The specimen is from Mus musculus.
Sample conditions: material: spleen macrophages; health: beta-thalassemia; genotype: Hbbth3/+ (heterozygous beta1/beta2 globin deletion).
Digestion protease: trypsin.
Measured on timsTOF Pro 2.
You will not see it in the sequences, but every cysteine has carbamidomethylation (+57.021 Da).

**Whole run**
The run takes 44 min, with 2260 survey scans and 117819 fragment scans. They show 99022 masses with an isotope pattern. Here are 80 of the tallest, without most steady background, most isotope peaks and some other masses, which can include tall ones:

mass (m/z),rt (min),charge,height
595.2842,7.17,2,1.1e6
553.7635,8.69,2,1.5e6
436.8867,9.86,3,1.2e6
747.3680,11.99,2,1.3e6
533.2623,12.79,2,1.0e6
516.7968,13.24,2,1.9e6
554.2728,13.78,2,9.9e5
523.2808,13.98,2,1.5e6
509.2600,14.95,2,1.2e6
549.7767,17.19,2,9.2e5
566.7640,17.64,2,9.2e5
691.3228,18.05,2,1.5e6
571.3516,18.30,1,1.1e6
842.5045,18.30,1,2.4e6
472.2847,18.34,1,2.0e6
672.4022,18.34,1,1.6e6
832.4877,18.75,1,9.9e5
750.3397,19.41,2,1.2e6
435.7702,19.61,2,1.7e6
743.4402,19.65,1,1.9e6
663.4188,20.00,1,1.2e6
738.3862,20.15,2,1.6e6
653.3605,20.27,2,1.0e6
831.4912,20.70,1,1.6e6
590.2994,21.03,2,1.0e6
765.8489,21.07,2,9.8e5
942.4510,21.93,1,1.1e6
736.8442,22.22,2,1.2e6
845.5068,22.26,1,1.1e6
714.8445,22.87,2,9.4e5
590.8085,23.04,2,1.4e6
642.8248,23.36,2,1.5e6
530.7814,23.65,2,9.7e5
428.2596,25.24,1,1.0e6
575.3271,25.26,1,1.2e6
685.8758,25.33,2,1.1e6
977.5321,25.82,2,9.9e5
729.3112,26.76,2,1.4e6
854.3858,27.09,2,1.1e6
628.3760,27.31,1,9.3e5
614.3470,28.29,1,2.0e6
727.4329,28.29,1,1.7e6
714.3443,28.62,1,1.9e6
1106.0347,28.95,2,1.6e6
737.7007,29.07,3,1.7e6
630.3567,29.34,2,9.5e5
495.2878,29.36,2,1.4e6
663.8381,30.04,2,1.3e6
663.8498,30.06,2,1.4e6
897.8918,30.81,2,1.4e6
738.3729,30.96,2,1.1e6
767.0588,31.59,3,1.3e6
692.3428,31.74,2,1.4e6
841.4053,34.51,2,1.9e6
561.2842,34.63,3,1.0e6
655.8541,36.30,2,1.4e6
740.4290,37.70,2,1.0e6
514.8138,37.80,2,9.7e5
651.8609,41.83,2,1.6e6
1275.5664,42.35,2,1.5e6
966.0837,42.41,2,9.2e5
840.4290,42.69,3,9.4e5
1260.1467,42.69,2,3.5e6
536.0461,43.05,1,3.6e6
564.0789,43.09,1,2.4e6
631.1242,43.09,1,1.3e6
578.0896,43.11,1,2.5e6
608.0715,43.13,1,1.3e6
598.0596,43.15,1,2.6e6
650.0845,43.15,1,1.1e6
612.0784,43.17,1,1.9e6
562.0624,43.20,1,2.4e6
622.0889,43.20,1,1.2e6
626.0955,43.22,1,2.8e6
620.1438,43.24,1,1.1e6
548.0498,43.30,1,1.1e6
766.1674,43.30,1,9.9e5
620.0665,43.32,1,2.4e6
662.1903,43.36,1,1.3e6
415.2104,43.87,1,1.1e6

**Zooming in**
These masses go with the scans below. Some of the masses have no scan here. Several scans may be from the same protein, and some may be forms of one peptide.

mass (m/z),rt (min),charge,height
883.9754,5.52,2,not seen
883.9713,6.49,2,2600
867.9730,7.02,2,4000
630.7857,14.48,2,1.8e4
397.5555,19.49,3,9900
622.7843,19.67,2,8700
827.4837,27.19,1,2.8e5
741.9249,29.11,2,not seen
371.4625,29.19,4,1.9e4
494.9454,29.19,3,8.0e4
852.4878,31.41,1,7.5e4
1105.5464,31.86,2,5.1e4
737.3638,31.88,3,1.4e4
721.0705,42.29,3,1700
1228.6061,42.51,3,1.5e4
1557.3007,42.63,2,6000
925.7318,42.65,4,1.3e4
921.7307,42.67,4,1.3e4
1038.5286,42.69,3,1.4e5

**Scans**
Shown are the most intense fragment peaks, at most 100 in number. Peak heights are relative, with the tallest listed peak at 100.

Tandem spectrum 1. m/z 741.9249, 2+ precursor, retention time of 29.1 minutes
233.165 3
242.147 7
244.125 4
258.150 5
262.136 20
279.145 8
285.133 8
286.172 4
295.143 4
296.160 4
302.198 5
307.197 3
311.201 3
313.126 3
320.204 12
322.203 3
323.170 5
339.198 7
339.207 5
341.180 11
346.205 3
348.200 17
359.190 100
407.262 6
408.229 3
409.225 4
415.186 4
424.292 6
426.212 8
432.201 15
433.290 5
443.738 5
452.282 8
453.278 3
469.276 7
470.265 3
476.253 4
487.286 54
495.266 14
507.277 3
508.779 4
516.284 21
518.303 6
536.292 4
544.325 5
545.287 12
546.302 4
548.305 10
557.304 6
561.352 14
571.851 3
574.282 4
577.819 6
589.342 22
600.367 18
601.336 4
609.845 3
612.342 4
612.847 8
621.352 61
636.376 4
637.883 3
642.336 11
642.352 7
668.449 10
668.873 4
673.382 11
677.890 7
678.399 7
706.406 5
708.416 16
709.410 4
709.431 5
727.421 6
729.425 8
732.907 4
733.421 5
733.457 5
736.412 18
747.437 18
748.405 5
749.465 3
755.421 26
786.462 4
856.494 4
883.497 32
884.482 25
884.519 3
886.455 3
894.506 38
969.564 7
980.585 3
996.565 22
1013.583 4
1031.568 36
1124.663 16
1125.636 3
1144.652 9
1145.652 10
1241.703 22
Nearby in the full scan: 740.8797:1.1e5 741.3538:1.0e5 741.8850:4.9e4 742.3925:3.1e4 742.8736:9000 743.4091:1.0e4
Assigned peaks:
m/z 262.136: y2 +DK
m/z 359.190: y3 +P
m/z 487.286: y4 +K
m/z 600.367: y5 +I
m/z 747.437: y6 +F
m/z 894.506: y7 +F
m/z 1031.568: y8 +H
m/z 516.284: y8 2+
m/z 1144.652: y9 +L
m/z 1241.703: y10 +P
m/z 621.352: y10 2+
m/z 677.890: y11 2+ +L
m/z 706.406: y12 2+ +G
m/z 242.147: b3 +AGL
m/z 339.207: b4 +P
m/z 452.282: b5 +L
m/z 589.342: b6 +H
m/z 736.412: b7 +F
m/z 883.497: b8 +F
m/z 996.565: b9 +I
m/z 1124.663: b10 +K
m/z 668.873: b12 2+ +PD
m/z 244.125: y2-H2O
m/z 341.180: y3-H2O
m/z 469.276: y4-H2O
m/z 470.265: y4-NH3
m/z 729.425: y6-H2O
m/z 507.277: y8-H2O 2+
m/z 612.342: y10-H2O 2+
m/z 612.847: y10-NH3 2+
m/z 286.172: b6-H2O 2+
m/z 424.292: a5
m/z 561.352: a6
m/z 708.416: a7
m/z 733.421: p-NH3 2+
m/z 285.133: internal HF
m/z 295.143: internal FF
m/z 348.200: internal PLH
m/z 408.229: internal FFI
m/z 432.201: internal HFF
m/z 545.287: internal LHFF
m/z 642.336: internal PLHFF
m/z 755.421: internal PLHFFI
m/z 1145.652: y9 isotope
Proposed peptides:
  AGLPLHFFIKPDK [almost certain, 99%]

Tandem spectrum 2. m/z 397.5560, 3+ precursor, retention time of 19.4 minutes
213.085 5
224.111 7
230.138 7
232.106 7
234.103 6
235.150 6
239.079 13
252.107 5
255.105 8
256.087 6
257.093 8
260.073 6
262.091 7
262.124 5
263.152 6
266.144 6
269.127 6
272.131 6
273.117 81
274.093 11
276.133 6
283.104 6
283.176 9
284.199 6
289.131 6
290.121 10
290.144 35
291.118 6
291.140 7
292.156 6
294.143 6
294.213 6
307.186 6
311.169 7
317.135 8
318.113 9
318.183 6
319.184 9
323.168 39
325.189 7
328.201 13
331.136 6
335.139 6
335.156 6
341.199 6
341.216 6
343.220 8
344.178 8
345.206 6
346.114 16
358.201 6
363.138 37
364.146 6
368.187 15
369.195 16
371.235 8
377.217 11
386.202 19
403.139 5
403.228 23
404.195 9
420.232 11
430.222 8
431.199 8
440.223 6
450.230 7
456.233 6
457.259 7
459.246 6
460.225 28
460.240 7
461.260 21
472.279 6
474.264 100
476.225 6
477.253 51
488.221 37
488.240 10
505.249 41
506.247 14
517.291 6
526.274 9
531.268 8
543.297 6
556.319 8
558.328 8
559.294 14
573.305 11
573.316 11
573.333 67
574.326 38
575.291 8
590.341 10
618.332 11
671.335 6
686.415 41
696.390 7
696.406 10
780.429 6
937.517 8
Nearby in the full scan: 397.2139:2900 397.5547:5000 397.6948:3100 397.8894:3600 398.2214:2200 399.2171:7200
Assigned peaks:
m/z 290.144: y2 +DR
m/z 403.228: y3 +I
m/z 474.264: y4 +A
m/z 573.333: y5 +V
m/z 686.415: y6 +L
m/z 937.517: y8 +NH
m/z 368.187: b4
m/z 505.249: b5 +H
m/z 618.332: b6 +L
m/z 272.131: y2-H2O
m/z 273.117: y2-NH3
m/z 386.202: y3-NH3
m/z 488.221: b5-NH3
m/z 477.253: a5
m/z 590.341: a6
m/z 311.169: internal IT[Dehydrated]N
Proposed peptides:
  GIT[Dehydrated]NHLVAIDR [highly likely, 85%]
  something else [less likely, 15%]

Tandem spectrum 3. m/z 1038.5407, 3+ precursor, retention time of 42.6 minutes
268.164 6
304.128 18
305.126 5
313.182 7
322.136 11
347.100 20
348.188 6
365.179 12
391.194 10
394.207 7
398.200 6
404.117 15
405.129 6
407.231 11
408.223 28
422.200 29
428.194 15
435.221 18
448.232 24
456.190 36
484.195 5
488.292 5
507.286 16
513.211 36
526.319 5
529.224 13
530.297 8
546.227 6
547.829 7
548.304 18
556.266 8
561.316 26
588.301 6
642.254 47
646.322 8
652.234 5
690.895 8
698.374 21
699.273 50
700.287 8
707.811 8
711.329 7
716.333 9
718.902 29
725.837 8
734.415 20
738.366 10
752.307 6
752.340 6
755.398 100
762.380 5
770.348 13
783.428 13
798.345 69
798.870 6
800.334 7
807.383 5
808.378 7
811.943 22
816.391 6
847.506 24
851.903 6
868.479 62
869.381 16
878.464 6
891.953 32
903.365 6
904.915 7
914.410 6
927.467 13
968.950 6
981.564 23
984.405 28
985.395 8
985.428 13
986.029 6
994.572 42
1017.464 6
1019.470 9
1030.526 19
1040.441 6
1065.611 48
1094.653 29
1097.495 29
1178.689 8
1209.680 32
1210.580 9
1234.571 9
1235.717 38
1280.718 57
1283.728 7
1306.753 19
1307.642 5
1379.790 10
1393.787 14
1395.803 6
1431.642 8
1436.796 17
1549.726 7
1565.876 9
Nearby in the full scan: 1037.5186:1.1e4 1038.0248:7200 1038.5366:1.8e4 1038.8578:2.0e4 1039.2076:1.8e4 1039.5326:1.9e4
Assigned peaks:
m/z 408.223: y3 +NFK
m/z 507.286: y4 +V
m/z 734.415: y6 +NI
m/z 847.506: y7 +L
m/z 994.572: y8 +F
m/z 1065.611: y9 +A
m/z 1178.689: y10 +I
m/z 1235.717: y11 +G
m/z 1306.753: y12 +A
m/z 1393.787: y13 +S
m/z 1565.876: y15 +TA
m/z 783.428: y15 2+
m/z 322.136: b3 +SSF
m/z 435.221: b4 +L
m/z 548.304: b5 +L
m/z 1019.470: b9
m/z 1234.571: b11 +SQ
m/z 391.194: y3-NH3
m/z 304.128: b3-H2O
m/z 530.297: b5-H2O
m/z 1431.642: b13-H2O
m/z 407.231: a4
Proposed peptides:
  SSFLLDNQNSQNTVTASAGIAFLNIVNFK [almost certain, 99%]

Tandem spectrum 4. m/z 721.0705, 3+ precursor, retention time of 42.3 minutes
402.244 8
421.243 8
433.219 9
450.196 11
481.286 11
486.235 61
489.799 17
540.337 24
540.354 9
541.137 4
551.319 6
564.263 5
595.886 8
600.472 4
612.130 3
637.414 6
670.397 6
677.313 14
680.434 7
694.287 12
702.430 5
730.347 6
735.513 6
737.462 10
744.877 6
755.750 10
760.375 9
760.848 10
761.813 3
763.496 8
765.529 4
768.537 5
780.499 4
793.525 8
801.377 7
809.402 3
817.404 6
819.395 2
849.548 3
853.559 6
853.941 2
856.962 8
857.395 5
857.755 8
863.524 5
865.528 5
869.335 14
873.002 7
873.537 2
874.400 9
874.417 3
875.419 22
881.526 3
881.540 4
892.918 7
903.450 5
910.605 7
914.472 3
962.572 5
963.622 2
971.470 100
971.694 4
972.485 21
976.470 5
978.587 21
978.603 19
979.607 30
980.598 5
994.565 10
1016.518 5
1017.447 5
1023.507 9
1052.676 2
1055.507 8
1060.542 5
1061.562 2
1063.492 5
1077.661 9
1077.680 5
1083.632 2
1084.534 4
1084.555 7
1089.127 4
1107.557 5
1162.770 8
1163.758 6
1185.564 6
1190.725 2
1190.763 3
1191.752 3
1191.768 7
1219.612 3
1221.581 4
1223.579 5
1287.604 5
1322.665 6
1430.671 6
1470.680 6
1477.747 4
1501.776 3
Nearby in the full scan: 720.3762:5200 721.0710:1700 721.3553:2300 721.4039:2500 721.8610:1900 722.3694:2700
Assigned peaks:
m/z 402.244: y3 +NLR
m/z 760.375: y6 +GWD
m/z 817.404: y7 +G
m/z 874.417: y8 +G
m/z 971.470: y9 +P
m/z 486.235: y9 2+
m/z 1084.555: y10 +L
m/z 540.354: b5
m/z 637.414: b6 +P
m/z 849.548: b8 +VL
m/z 978.603: b9 +E
m/z 489.799: b9 2+
m/z 1077.661: b10 +V
m/z 1190.763: b11 +L
m/z 595.886: b11 2+
m/z 857.395: y8-NH3
m/z 481.286: b9-NH3 2+
Proposed peptides:
  NALKLPVLEVLPGGGWDNLR [almost certain, 99%]

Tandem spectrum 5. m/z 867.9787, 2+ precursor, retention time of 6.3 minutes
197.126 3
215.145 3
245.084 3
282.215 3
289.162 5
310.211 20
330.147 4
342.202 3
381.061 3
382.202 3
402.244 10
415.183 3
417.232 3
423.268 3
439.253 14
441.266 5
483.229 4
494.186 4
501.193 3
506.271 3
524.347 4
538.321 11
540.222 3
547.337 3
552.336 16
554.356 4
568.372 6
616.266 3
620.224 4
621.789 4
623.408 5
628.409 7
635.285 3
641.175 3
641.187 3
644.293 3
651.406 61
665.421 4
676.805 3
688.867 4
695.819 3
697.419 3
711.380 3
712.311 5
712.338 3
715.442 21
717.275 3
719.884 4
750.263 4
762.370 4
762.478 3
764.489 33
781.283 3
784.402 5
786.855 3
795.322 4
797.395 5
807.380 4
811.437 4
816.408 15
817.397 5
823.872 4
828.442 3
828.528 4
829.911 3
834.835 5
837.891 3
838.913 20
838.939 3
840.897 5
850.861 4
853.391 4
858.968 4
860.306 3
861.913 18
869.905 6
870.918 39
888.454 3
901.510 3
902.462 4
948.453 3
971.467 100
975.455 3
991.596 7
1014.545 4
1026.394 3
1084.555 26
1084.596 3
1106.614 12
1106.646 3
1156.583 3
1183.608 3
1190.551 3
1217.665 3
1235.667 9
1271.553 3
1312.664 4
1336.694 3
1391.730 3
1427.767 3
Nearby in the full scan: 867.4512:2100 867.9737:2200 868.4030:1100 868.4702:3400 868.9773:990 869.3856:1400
Compared with scan 4, the neutral mass is about 426.25 Da lighter. The peaks in common include that scan's y3, y7, y9 and y10. Moved by the same mass: scan 4's b10 to 651.406 (b6 here).
Assigned peaks:
m/z 402.244: y3 +NLR
m/z 817.397: y7
m/z 971.467: y9 +PG
m/z 1084.555: y10 +L
m/z 1183.608: y11 +V
m/z 1312.664: y12 +E
m/z 811.437: y15 2+ +PVL
m/z 310.211: b3 +LPV
m/z 552.336: b5 +LE
m/z 651.406: b6 +V
m/z 764.489: b7 +L
m/z 282.215: a3
m/z 524.347: a5
m/z 623.408: a6
m/z 858.968: p-H2O 2+
m/z 342.202: internal VLE
m/z 439.253: internal PVLE
m/z 441.266: internal VLEV
m/z 538.321: internal PVLEV
Proposed peptides:
  LPVLEVLPGGGWDNLR [almost certain, 99%]

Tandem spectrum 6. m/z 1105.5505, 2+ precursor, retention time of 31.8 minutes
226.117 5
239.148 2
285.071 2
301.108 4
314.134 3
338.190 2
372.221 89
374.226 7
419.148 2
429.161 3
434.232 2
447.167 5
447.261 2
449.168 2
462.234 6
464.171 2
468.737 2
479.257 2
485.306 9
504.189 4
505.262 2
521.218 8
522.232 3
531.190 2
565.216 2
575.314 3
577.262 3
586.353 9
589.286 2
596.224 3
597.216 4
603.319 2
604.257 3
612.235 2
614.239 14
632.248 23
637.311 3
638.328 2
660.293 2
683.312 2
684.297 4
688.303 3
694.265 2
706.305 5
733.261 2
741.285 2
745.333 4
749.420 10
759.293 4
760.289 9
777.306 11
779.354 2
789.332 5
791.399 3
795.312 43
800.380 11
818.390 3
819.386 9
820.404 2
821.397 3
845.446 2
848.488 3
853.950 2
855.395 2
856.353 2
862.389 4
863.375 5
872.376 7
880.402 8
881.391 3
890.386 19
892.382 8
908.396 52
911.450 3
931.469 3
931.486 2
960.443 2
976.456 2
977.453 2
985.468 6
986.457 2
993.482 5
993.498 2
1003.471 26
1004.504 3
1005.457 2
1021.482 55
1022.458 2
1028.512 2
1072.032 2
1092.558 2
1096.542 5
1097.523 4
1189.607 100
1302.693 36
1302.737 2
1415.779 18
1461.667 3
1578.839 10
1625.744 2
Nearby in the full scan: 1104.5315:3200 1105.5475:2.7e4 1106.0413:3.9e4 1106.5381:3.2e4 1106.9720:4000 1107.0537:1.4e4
Assigned peaks:
m/z 372.221: y3 +PQK
m/z 485.306: y4 +I
m/z 586.353: y5 +T
m/z 749.420: y6 +Y
m/z 848.488: y7 +V
m/z 1092.558: y9 +DE
m/z 1189.607: y10 +P
m/z 1302.693: y11 +I
m/z 1415.779: y12 +I
m/z 1578.839: y13 +Y
m/z 853.950: y14 2+ +Q
m/z 1004.504: y17 2+ +EDG
m/z 447.167: b4
m/z 504.189: b5 +G
m/z 632.248: b6 +Q
m/z 795.312: b7 +Y
m/z 908.396: b8 +I
m/z 1021.482: b9 +I
m/z 1461.667: b13
m/z 845.446: y14-NH3 2+
m/z 931.469: y16-NH3 2+
m/z 314.134: b3-H2O
m/z 429.161: b4-H2O
m/z 614.239: b6-H2O
m/z 777.306: b7-H2O
m/z 890.386: b8-H2O
m/z 1003.471: b9-H2O
m/z 604.257: a6
m/z 880.402: a8
m/z 993.482: a9
m/z 1096.542: p-H2O 2+
m/z 226.117: internal PQ
m/z 462.234: internal GQYI
Proposed peptides:
  TTEDGQYIIPDEVYTIPQK [almost certain, 99%]

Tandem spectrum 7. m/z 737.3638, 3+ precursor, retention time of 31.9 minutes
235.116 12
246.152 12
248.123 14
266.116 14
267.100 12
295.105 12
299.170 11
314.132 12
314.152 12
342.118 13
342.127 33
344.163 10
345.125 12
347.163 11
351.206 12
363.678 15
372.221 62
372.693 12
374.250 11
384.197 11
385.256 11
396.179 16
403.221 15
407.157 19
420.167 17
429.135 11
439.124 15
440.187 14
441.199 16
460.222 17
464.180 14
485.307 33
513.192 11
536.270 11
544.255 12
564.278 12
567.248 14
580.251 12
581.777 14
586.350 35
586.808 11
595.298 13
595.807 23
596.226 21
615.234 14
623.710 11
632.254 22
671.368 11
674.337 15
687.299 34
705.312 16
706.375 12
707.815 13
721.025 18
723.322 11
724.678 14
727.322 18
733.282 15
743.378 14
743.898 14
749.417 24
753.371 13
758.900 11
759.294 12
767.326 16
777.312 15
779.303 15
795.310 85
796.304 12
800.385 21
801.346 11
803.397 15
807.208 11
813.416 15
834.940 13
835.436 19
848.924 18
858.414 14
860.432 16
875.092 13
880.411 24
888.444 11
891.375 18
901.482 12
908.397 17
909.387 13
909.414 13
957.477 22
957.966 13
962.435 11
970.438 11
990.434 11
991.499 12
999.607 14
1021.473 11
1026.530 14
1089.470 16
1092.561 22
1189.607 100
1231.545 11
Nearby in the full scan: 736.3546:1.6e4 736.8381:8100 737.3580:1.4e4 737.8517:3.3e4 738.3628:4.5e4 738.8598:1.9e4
Same neutral mass as scan 6, in a different charge state and at about the same time. Shared peaks include scan 6's b8, b9, y3, y4, y5, y6, y9 and y10.
Assigned peaks:
m/z 372.221: y3 +PQK
m/z 485.307: y4 +I
m/z 586.350: y5 +T
m/z 749.417: y6 +Y
m/z 1092.561: y9 +DEV
m/z 1189.607: y10 +P
m/z 595.298: y10 2+
m/z 632.254: b6
m/z 795.310: b7 +Y
m/z 908.397: b8 +I
m/z 1021.473: b9 +I
m/z 314.132: b3-H2O
m/z 615.234: b6-NH3
m/z 777.312: b7-H2O
m/z 891.375: b8-NH3
m/z 342.127: internal PDE
m/z 441.199: internal PDEV
m/z 705.312: internal PDEVYT
Proposed peptides:
  TTEDGQYIIPDEVYTIPQK [almost certain, 99%]

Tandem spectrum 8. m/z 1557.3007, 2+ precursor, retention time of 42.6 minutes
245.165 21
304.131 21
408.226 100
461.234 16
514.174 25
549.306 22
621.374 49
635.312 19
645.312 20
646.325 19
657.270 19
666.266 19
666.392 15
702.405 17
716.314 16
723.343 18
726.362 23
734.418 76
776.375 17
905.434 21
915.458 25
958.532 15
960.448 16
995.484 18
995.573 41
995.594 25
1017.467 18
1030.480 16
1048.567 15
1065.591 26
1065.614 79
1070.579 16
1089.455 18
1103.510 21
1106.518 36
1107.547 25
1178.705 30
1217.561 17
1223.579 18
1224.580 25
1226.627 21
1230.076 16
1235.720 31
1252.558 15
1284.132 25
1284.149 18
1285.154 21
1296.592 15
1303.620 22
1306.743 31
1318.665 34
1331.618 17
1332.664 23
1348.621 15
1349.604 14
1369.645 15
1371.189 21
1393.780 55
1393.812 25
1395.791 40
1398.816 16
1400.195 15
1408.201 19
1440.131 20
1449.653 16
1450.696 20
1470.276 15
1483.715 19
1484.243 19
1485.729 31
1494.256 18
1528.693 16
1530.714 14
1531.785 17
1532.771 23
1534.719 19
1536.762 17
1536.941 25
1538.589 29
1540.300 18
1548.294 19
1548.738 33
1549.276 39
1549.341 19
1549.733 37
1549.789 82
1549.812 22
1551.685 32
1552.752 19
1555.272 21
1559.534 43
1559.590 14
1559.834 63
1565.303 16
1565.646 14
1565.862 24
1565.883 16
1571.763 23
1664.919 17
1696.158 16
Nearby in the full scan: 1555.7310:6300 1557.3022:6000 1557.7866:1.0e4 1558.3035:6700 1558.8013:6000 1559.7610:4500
The same neutral mass as scan 3, in a different charge state and at about the same time. Shared peaks include scan 3's y3, y6, y9, y10, y11, y12, y13 and y15.
Assigned peaks:
m/z 408.226: y3 +NFK
m/z 734.418: y6 +NIV
m/z 1065.614: y9 +AFL
m/z 1178.705: y10 +I
m/z 1235.720: y11 +G
m/z 1306.743: y12 +A
m/z 1393.780: y13 +S
m/z 1565.862: y15 +TA
m/z 1664.919: y16 +V
m/z 1470.276: y27 2+
m/z 905.434: b8
m/z 1106.518: b10 +NS
m/z 1348.621: b12 +QN
m/z 1449.653: b13 +T
m/z 1548.738: b14 +V
m/z 1048.567: y9-NH3
m/z 304.131: b3-H2O
m/z 645.312: b6-H2O
m/z 1217.561: b11-NH3
m/z 1530.714: b14-H2O
m/z 1548.294: p-H2O 2+
m/z 1549.733: b14 isotope
Proposed peptides:
  SSFLLDNQNSQNTVTASAGIAFLNIVNFK [highly likely, 90%]

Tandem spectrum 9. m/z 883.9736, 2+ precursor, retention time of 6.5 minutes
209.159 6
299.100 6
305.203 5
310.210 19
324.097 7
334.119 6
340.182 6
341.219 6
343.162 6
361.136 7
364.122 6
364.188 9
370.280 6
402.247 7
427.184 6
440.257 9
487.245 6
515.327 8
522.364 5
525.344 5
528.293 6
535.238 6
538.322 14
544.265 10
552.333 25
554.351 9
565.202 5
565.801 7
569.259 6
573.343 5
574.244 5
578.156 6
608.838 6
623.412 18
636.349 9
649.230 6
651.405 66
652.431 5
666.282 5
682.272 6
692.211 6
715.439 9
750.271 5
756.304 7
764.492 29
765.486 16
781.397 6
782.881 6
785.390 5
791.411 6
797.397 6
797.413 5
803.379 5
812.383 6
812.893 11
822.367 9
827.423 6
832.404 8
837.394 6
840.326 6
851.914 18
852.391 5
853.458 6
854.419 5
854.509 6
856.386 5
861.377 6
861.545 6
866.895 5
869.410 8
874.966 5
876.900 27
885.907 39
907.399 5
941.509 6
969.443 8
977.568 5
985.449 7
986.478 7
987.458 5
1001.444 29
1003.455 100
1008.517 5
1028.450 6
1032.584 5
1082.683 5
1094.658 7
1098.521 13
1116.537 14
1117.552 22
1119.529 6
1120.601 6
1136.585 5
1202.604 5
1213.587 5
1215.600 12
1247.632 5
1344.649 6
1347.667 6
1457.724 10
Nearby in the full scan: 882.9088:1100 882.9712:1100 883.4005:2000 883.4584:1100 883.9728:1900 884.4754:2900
Relative to scan 5, this peptide measures about 31.99 Da heavier. The peaks in common include scan 5's b3, b5, b6, b7 and y3. Shifted by that mass, divided by the ion's charge: that scan's y9 to 1003.455, y10 to 1116.537, y11 to 1215.600, y12 to 1344.649, y15 2+ to 827.423.
Assigned peaks:
m/z 402.247: y3 +NLR
m/z 1003.455: y9
m/z 1116.537: y10 +L
m/z 1215.600: y11 +V
m/z 1344.649: y12 +E
m/z 1457.724: y13 +L
m/z 827.423: y15 2+ +PV
m/z 310.210: b3 +LPV
m/z 552.333: b5 +LE
m/z 651.405: b6 +V
m/z 764.492: b7 +L
m/z 861.545: b8 +P
m/z 985.449: y9-H2O
m/z 1098.521: y10-H2O
m/z 623.412: a6
m/z 874.966: p-H2O 2+
m/z 343.162: internal DNL
m/z 538.322: internal PVLEV
Proposed peptides:
  LPVLEVLPGGGW[Dioxidation]DNLR [more likely than not, 80%]
  something else [less likely, 20%]

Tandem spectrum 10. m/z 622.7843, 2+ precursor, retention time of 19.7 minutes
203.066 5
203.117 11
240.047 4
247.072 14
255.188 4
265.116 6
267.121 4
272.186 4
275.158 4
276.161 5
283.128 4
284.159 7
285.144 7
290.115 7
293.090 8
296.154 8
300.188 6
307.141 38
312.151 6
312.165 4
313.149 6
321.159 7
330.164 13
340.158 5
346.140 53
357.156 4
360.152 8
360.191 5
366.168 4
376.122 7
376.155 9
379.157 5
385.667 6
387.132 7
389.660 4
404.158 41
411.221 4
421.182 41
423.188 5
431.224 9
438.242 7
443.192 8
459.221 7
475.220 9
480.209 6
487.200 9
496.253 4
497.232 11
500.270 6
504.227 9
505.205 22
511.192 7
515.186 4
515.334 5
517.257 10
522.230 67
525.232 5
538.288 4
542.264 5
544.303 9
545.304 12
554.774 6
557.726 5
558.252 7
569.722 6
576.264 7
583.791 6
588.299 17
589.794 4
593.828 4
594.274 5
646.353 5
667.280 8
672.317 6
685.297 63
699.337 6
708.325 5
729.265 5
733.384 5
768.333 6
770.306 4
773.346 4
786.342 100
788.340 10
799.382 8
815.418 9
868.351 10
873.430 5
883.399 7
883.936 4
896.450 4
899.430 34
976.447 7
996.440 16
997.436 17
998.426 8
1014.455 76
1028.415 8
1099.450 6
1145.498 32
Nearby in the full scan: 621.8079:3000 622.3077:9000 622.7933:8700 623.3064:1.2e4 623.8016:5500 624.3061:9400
Assigned peaks:
m/z 307.141: y2 +CK
m/z 421.182: y3 +N
m/z 522.230: y4 +T
m/z 685.297: y5 +Y
m/z 786.342: y6 +T
m/z 899.430: y7 +L
m/z 1014.455: y8 +D
m/z 1145.498: y9 +M
m/z 346.140: b3 +VMD
m/z 459.221: b4 +L
m/z 290.115: y2-NH3
m/z 404.158: y3-NH3
m/z 504.227: y4-H2O
m/z 505.205: y4-NH3
m/z 667.280: y5-H2O
m/z 768.333: y6-H2O
m/z 996.440: y8-H2O
m/z 997.436: y8-NH3
m/z 542.264: b5-H2O
m/z 203.117: a2
m/z 247.072: internal MD
m/z 265.116: internal TY
m/z 312.151: internal DLT-H2O
m/z 330.164: internal DLT
m/z 379.157: internal YTN
m/z 480.209: internal TYTN
Proposed peptides:
  VMDLTYTNCK [almost certain, 99%]

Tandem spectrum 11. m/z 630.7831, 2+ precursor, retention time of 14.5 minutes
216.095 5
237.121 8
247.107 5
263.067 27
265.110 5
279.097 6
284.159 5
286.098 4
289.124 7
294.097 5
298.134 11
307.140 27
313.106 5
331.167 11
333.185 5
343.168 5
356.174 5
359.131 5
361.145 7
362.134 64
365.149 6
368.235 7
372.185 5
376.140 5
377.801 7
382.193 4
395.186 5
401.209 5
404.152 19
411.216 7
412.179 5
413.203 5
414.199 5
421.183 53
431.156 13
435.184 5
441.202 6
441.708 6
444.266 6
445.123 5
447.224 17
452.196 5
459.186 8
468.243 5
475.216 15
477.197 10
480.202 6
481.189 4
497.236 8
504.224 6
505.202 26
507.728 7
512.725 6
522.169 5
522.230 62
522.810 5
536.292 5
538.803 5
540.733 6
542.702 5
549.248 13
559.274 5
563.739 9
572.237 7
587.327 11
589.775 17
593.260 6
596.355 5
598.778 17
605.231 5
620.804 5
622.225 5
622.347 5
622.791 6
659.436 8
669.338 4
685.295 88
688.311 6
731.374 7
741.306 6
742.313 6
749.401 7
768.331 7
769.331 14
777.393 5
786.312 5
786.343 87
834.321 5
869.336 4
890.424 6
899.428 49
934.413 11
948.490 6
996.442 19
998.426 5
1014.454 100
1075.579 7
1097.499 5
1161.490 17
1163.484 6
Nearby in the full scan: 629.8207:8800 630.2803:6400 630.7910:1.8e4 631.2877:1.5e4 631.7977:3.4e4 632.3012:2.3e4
Relative to scan 10, this peptide measures about 16.00 Da heavier. The peaks in common include that scan's y2, y3, y4, y5, y6, y7 and y8. Moved by the same mass: that scan's b3 to 362.134, b4 to 475.216, y9 to 1161.490.
Assigned peaks:
m/z 307.140: y2 +CK
m/z 421.183: y3 +N
m/z 522.230: y4 +T
m/z 685.295: y5 +Y
m/z 786.343: y6 +T
m/z 899.428: y7 +L
m/z 1014.454: y8 +D
m/z 507.728: y8 2+
m/z 1161.490: y9 +M[Oxidation]
m/z 247.107: b2 +VM[Oxidation]
m/z 362.134: b3 +D
m/z 475.216: b4 +L
m/z 404.152: y3-NH3
m/z 504.224: y4-H2O
m/z 505.202: y4-NH3
m/z 768.331: y6-H2O
m/z 769.331: y6-NH3
m/z 441.202: y7-H2O 2+
m/z 441.708: y7-NH3 2+
m/z 996.442: y8-H2O
m/z 572.237: y9-H2O 2+
m/z 890.424: b8-CH4SO
m/z 447.224: a4
m/z 598.778: p-CH4SO 2+
m/z 216.095: internal TN
m/z 263.067: internal M[Oxidation]D
m/z 477.197: internal M[Oxidation]DLT
m/z 480.202: internal TYTN
Proposed peptides:
  VM[Oxidation]DLTYTNCK [almost certain, 99%]

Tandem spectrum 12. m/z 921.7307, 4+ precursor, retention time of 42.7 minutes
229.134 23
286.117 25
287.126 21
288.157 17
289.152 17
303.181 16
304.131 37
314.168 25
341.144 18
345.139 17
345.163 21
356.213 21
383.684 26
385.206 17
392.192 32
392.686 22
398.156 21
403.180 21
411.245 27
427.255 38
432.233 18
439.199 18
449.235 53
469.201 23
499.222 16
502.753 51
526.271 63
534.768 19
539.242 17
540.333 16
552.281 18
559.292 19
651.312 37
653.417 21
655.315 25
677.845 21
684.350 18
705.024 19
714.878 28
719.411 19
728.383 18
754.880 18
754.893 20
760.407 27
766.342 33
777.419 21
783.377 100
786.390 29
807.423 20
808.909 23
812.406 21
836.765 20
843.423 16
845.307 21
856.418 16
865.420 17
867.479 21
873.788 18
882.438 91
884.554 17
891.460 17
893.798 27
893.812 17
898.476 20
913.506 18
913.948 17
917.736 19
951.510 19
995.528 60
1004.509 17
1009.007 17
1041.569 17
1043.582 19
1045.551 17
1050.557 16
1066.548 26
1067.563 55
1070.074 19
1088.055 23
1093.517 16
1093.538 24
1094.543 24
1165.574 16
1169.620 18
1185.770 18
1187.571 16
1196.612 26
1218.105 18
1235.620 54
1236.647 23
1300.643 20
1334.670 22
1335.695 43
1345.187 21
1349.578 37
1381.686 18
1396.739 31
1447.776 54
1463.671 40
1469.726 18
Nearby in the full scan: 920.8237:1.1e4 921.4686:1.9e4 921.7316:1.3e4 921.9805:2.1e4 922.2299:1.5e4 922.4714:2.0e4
Assigned peaks:
m/z 411.245: y3 +HVR
m/z 526.271: y4 +D
m/z 655.315: y5 +E
m/z 783.377: y6 +Q
m/z 392.192: y6 2+
m/z 882.438: y7 +V
m/z 995.528: y8 +L
m/z 1066.548: y9 +A
m/z 1009.007: y19 2+
m/z 1088.055: y21 2+ +GT
m/z 304.131: b3 +MAT
m/z 651.312: b6 +YLA
m/z 1345.187: b26 2+
m/z 766.342: y6-NH3
m/z 383.684: y6-NH3 2+
m/z 865.420: y7-NH3
m/z 1218.105: y23-NH3 2+
m/z 286.117: b3-H2O
m/z 1050.557: b19-H2O 2+
m/z 1236.647: b23-H2O 2+
m/z 314.168: internal LAE
m/z 403.180: internal TSVD
m/z 427.255: internal LAEL
m/z 449.235: internal ATYL
Proposed peptides:
  MATYLAELLILNYGTHVITSVDAGAALVQEDHVR [highly likely, 90%]

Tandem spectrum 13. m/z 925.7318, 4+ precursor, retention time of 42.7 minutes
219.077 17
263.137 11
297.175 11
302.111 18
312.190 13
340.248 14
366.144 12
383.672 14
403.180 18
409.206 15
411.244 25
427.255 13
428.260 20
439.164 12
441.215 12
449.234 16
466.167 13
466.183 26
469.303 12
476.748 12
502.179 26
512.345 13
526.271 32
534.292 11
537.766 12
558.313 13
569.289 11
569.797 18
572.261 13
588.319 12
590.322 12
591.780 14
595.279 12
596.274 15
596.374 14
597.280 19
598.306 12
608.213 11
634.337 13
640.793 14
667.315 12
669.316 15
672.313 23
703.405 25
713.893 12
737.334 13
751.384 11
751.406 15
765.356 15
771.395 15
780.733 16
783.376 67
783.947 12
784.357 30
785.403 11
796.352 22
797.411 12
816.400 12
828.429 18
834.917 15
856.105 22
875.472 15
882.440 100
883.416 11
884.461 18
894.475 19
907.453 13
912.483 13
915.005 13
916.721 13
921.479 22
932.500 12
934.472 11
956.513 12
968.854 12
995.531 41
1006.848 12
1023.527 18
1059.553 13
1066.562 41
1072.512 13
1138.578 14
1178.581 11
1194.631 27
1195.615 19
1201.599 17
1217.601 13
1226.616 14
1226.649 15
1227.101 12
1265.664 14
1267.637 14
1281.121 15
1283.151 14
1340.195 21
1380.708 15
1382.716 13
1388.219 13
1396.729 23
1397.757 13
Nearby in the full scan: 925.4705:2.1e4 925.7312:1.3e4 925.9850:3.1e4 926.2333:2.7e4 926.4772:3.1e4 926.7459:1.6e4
Relative to scan 12, this peptide measures about 16.00 Da heavier. Recurring here: that scan's y3, y4, y6, y7, y8 and y9. Moved by the same mass: scan 12's b6 to 667.315.
Assigned peaks:
m/z 411.244: y3 +HVR
m/z 526.271: y4 +D
m/z 783.376: y6 +QE
m/z 882.440: y7 +V
m/z 995.531: y8 +L
m/z 1066.562: y9 +A
m/z 1194.631: y11 +GA
m/z 1265.664: y12 +A
m/z 1380.708: y13 +D
m/z 1059.553: y20 2+
m/z 1226.616: y23 2+ +NYG
m/z 1283.151: y24 2+ +L
m/z 968.854: y27 3+ +LLI
m/z 219.077: b2 +M[Oxidation]A
m/z 596.274: b5 +TYL
m/z 667.315: b6 +A
m/z 796.352: b7 +E
m/z 765.356: y6-H2O
m/z 383.672: y6-NH3 2+
m/z 1217.601: y23-H2O 2+
m/z 921.479: p-NH3 4+
m/z 403.180: internal TSVD
m/z 427.255: internal LAEL
m/z 469.303: internal ELLI
Proposed peptides:
  M[Oxidation]ATYLAELLILNYGTHVITSVDAGAALVQEDHVR [highly likely, 90%]

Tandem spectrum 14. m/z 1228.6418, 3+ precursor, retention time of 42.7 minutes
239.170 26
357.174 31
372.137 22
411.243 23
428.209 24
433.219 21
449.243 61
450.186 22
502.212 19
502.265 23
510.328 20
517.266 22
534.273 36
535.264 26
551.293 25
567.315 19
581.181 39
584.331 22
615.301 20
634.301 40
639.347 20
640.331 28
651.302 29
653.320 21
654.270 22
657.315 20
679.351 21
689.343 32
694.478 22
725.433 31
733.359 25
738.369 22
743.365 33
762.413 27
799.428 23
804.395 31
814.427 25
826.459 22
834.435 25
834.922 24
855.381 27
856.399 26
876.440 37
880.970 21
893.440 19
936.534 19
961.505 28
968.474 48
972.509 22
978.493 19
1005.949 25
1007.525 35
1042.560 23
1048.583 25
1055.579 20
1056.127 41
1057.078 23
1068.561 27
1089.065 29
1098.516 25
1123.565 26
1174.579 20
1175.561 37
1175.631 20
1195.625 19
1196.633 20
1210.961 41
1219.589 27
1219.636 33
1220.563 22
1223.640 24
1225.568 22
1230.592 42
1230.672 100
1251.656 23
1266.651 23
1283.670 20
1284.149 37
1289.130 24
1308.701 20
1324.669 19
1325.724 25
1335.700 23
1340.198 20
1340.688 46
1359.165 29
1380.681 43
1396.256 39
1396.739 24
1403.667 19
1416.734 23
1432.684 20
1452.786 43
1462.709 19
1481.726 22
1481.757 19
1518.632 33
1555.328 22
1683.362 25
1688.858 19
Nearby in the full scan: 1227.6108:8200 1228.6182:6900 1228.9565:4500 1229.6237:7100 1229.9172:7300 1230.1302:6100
Assigned peaks:
m/z 411.243: y3 +HVR
m/z 1380.681: y13
m/z 834.435: y16 2+ +TSV
m/z 1396.256: y26 2+
m/z 1452.786: y27 2+ +L
m/z 893.440: b8
m/z 433.219: y7-NH3 2+
m/z 978.493: y8-NH3
m/z 1462.709: y14-NH3
Proposed peptides:
  MATYLAELLILNYGTHVITSVDAGAALVQEDHVR [about even, 60%]
  something else [about even, 40%]

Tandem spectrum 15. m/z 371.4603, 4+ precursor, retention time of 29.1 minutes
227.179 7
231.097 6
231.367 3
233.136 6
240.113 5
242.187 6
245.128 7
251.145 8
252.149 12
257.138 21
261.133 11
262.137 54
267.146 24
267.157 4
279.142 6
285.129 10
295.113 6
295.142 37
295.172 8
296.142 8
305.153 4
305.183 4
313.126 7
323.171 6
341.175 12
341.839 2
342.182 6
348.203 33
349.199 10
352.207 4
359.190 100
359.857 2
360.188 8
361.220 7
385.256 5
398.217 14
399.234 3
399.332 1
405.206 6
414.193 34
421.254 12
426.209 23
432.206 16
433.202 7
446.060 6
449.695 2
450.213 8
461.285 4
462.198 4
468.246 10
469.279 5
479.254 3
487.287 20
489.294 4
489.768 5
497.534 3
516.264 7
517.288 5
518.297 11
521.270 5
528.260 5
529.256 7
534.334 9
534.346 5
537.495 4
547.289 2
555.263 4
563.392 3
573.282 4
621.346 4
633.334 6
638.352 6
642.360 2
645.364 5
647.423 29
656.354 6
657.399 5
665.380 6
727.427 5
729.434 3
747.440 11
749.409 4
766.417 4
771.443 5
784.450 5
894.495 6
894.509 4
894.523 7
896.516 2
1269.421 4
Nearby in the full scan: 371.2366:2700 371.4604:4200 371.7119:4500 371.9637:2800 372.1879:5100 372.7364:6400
The same neutral mass as scan 1, at another charge and at about the same time. The peaks in common include scan 1's y2, y3, y4, y6, y7 and y10 2+.
Assigned peaks:
m/z 262.137: y2 +DK
m/z 359.190: y3 +P
m/z 487.287: y4 +K
m/z 747.440: y6 +FI
m/z 894.509: y7 +F
m/z 621.346: y10 2+ +PLH
m/z 295.172: b6 2+
m/z 341.175: y3-H2O
m/z 469.279: y4-H2O
m/z 729.434: y6-H2O
m/z 489.768: b9-H2O 2+
m/z 348.203: internal PLH
m/z 398.217: internal LHF
m/z 461.285: internal LPLH
Proposed peptides:
  AGLPLHFFIKPDK [highly likely, 90%]

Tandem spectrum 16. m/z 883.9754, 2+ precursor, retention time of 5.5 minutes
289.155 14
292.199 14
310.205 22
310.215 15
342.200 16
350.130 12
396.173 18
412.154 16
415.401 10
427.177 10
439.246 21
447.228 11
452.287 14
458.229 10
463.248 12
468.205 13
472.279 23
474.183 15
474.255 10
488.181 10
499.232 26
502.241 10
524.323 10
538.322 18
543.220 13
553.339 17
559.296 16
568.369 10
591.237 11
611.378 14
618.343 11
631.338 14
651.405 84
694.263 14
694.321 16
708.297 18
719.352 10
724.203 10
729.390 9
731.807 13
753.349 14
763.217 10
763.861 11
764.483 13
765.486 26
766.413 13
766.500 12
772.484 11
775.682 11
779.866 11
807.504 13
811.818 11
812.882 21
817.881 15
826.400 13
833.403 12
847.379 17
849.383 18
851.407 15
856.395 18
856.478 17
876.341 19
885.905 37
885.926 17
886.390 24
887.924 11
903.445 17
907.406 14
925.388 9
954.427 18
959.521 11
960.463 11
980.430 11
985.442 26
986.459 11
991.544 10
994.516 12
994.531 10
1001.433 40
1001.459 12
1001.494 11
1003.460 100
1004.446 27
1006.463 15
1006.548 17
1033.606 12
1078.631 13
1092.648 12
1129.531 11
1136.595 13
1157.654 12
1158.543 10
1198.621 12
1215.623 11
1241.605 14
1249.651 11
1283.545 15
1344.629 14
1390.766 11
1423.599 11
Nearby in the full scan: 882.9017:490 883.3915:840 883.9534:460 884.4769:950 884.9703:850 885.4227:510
Assigned peaks:
m/z 849.383: y7
m/z 1003.460: y9 +PG
m/z 502.241: y9 2+
m/z 1215.623: y11 +VL
m/z 1344.629: y12 +E
m/z 310.215: b3 +LPV
m/z 651.405: b6 +LEV
m/z 764.483: b7 +L
m/z 985.442: y9-H2O
m/z 292.199: b3-H2O
Proposed peptides:
  LPVLEVLPGGGW[Dioxidation]DNLR [less likely, 35%]
  something else [more likely than not, 65%]

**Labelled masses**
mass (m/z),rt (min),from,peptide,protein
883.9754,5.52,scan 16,LPVLEVLPGGGW[Dioxidation]DNLR (only a guess),"Mpeg1, if the peptide is right"
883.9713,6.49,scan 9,LPVLEVLPGGGW[Dioxidation]DNLR (uncertain),"Mpeg1, if the peptide is right"
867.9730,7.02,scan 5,LPVLEVLPGGGWDNLR,Mpeg1
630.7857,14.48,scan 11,VM[Oxidation]DLTYTNCK,Mpeg1
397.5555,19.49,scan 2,GIT[Dehydrated]NHLVAIDR,Mpeg1
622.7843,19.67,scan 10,VMDLTYTNCK,Mpeg1
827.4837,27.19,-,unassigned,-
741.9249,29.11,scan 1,AGLPLHFFIKPDK,Mpeg1
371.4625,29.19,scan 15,AGLPLHFFIKPDK,Mpeg1
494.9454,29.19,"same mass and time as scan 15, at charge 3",AGLPLHFFIKPDK,Mpeg1
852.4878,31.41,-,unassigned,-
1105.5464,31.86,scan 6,TTEDGQYIIPDEVYTIPQK,Mpeg1
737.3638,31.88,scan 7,TTEDGQYIIPDEVYTIPQK,Mpeg1
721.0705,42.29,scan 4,NALKLPVLEVLPGGGWDNLR,Mpeg1
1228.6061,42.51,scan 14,MATYLAELLILNYGTHVITSVDAGAALVQEDHVR (uncertain),"Mpeg1, if the peptide is right"
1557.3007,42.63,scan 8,SSFLLDNQNSQNTVTASAGIAFLNIVNFK,Mpeg1
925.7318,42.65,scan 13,M[Oxidation]ATYLAELLILNYGTHVITSVDAGAALVQEDHVR,Mpeg1
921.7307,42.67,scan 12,MATYLAELLILNYGTHVITSVDAGAALVQEDHVR,Mpeg1
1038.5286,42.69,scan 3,SSFLLDNQNSQNTVTASAGIAFLNIVNFK,Mpeg1

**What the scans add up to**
- Scans 1, 2, 3, 4, 5, 6, 7, 8, 10, 11, 12, 13 and 15: 8 peptides of Macrophage-expressed gene 1 protein (Mpeg1, A1L314). These scans cover residues 36-55, 62-90, 189-251 and 295-318 of its 713 residues. Scans 9, 14 and 16 may belong here too.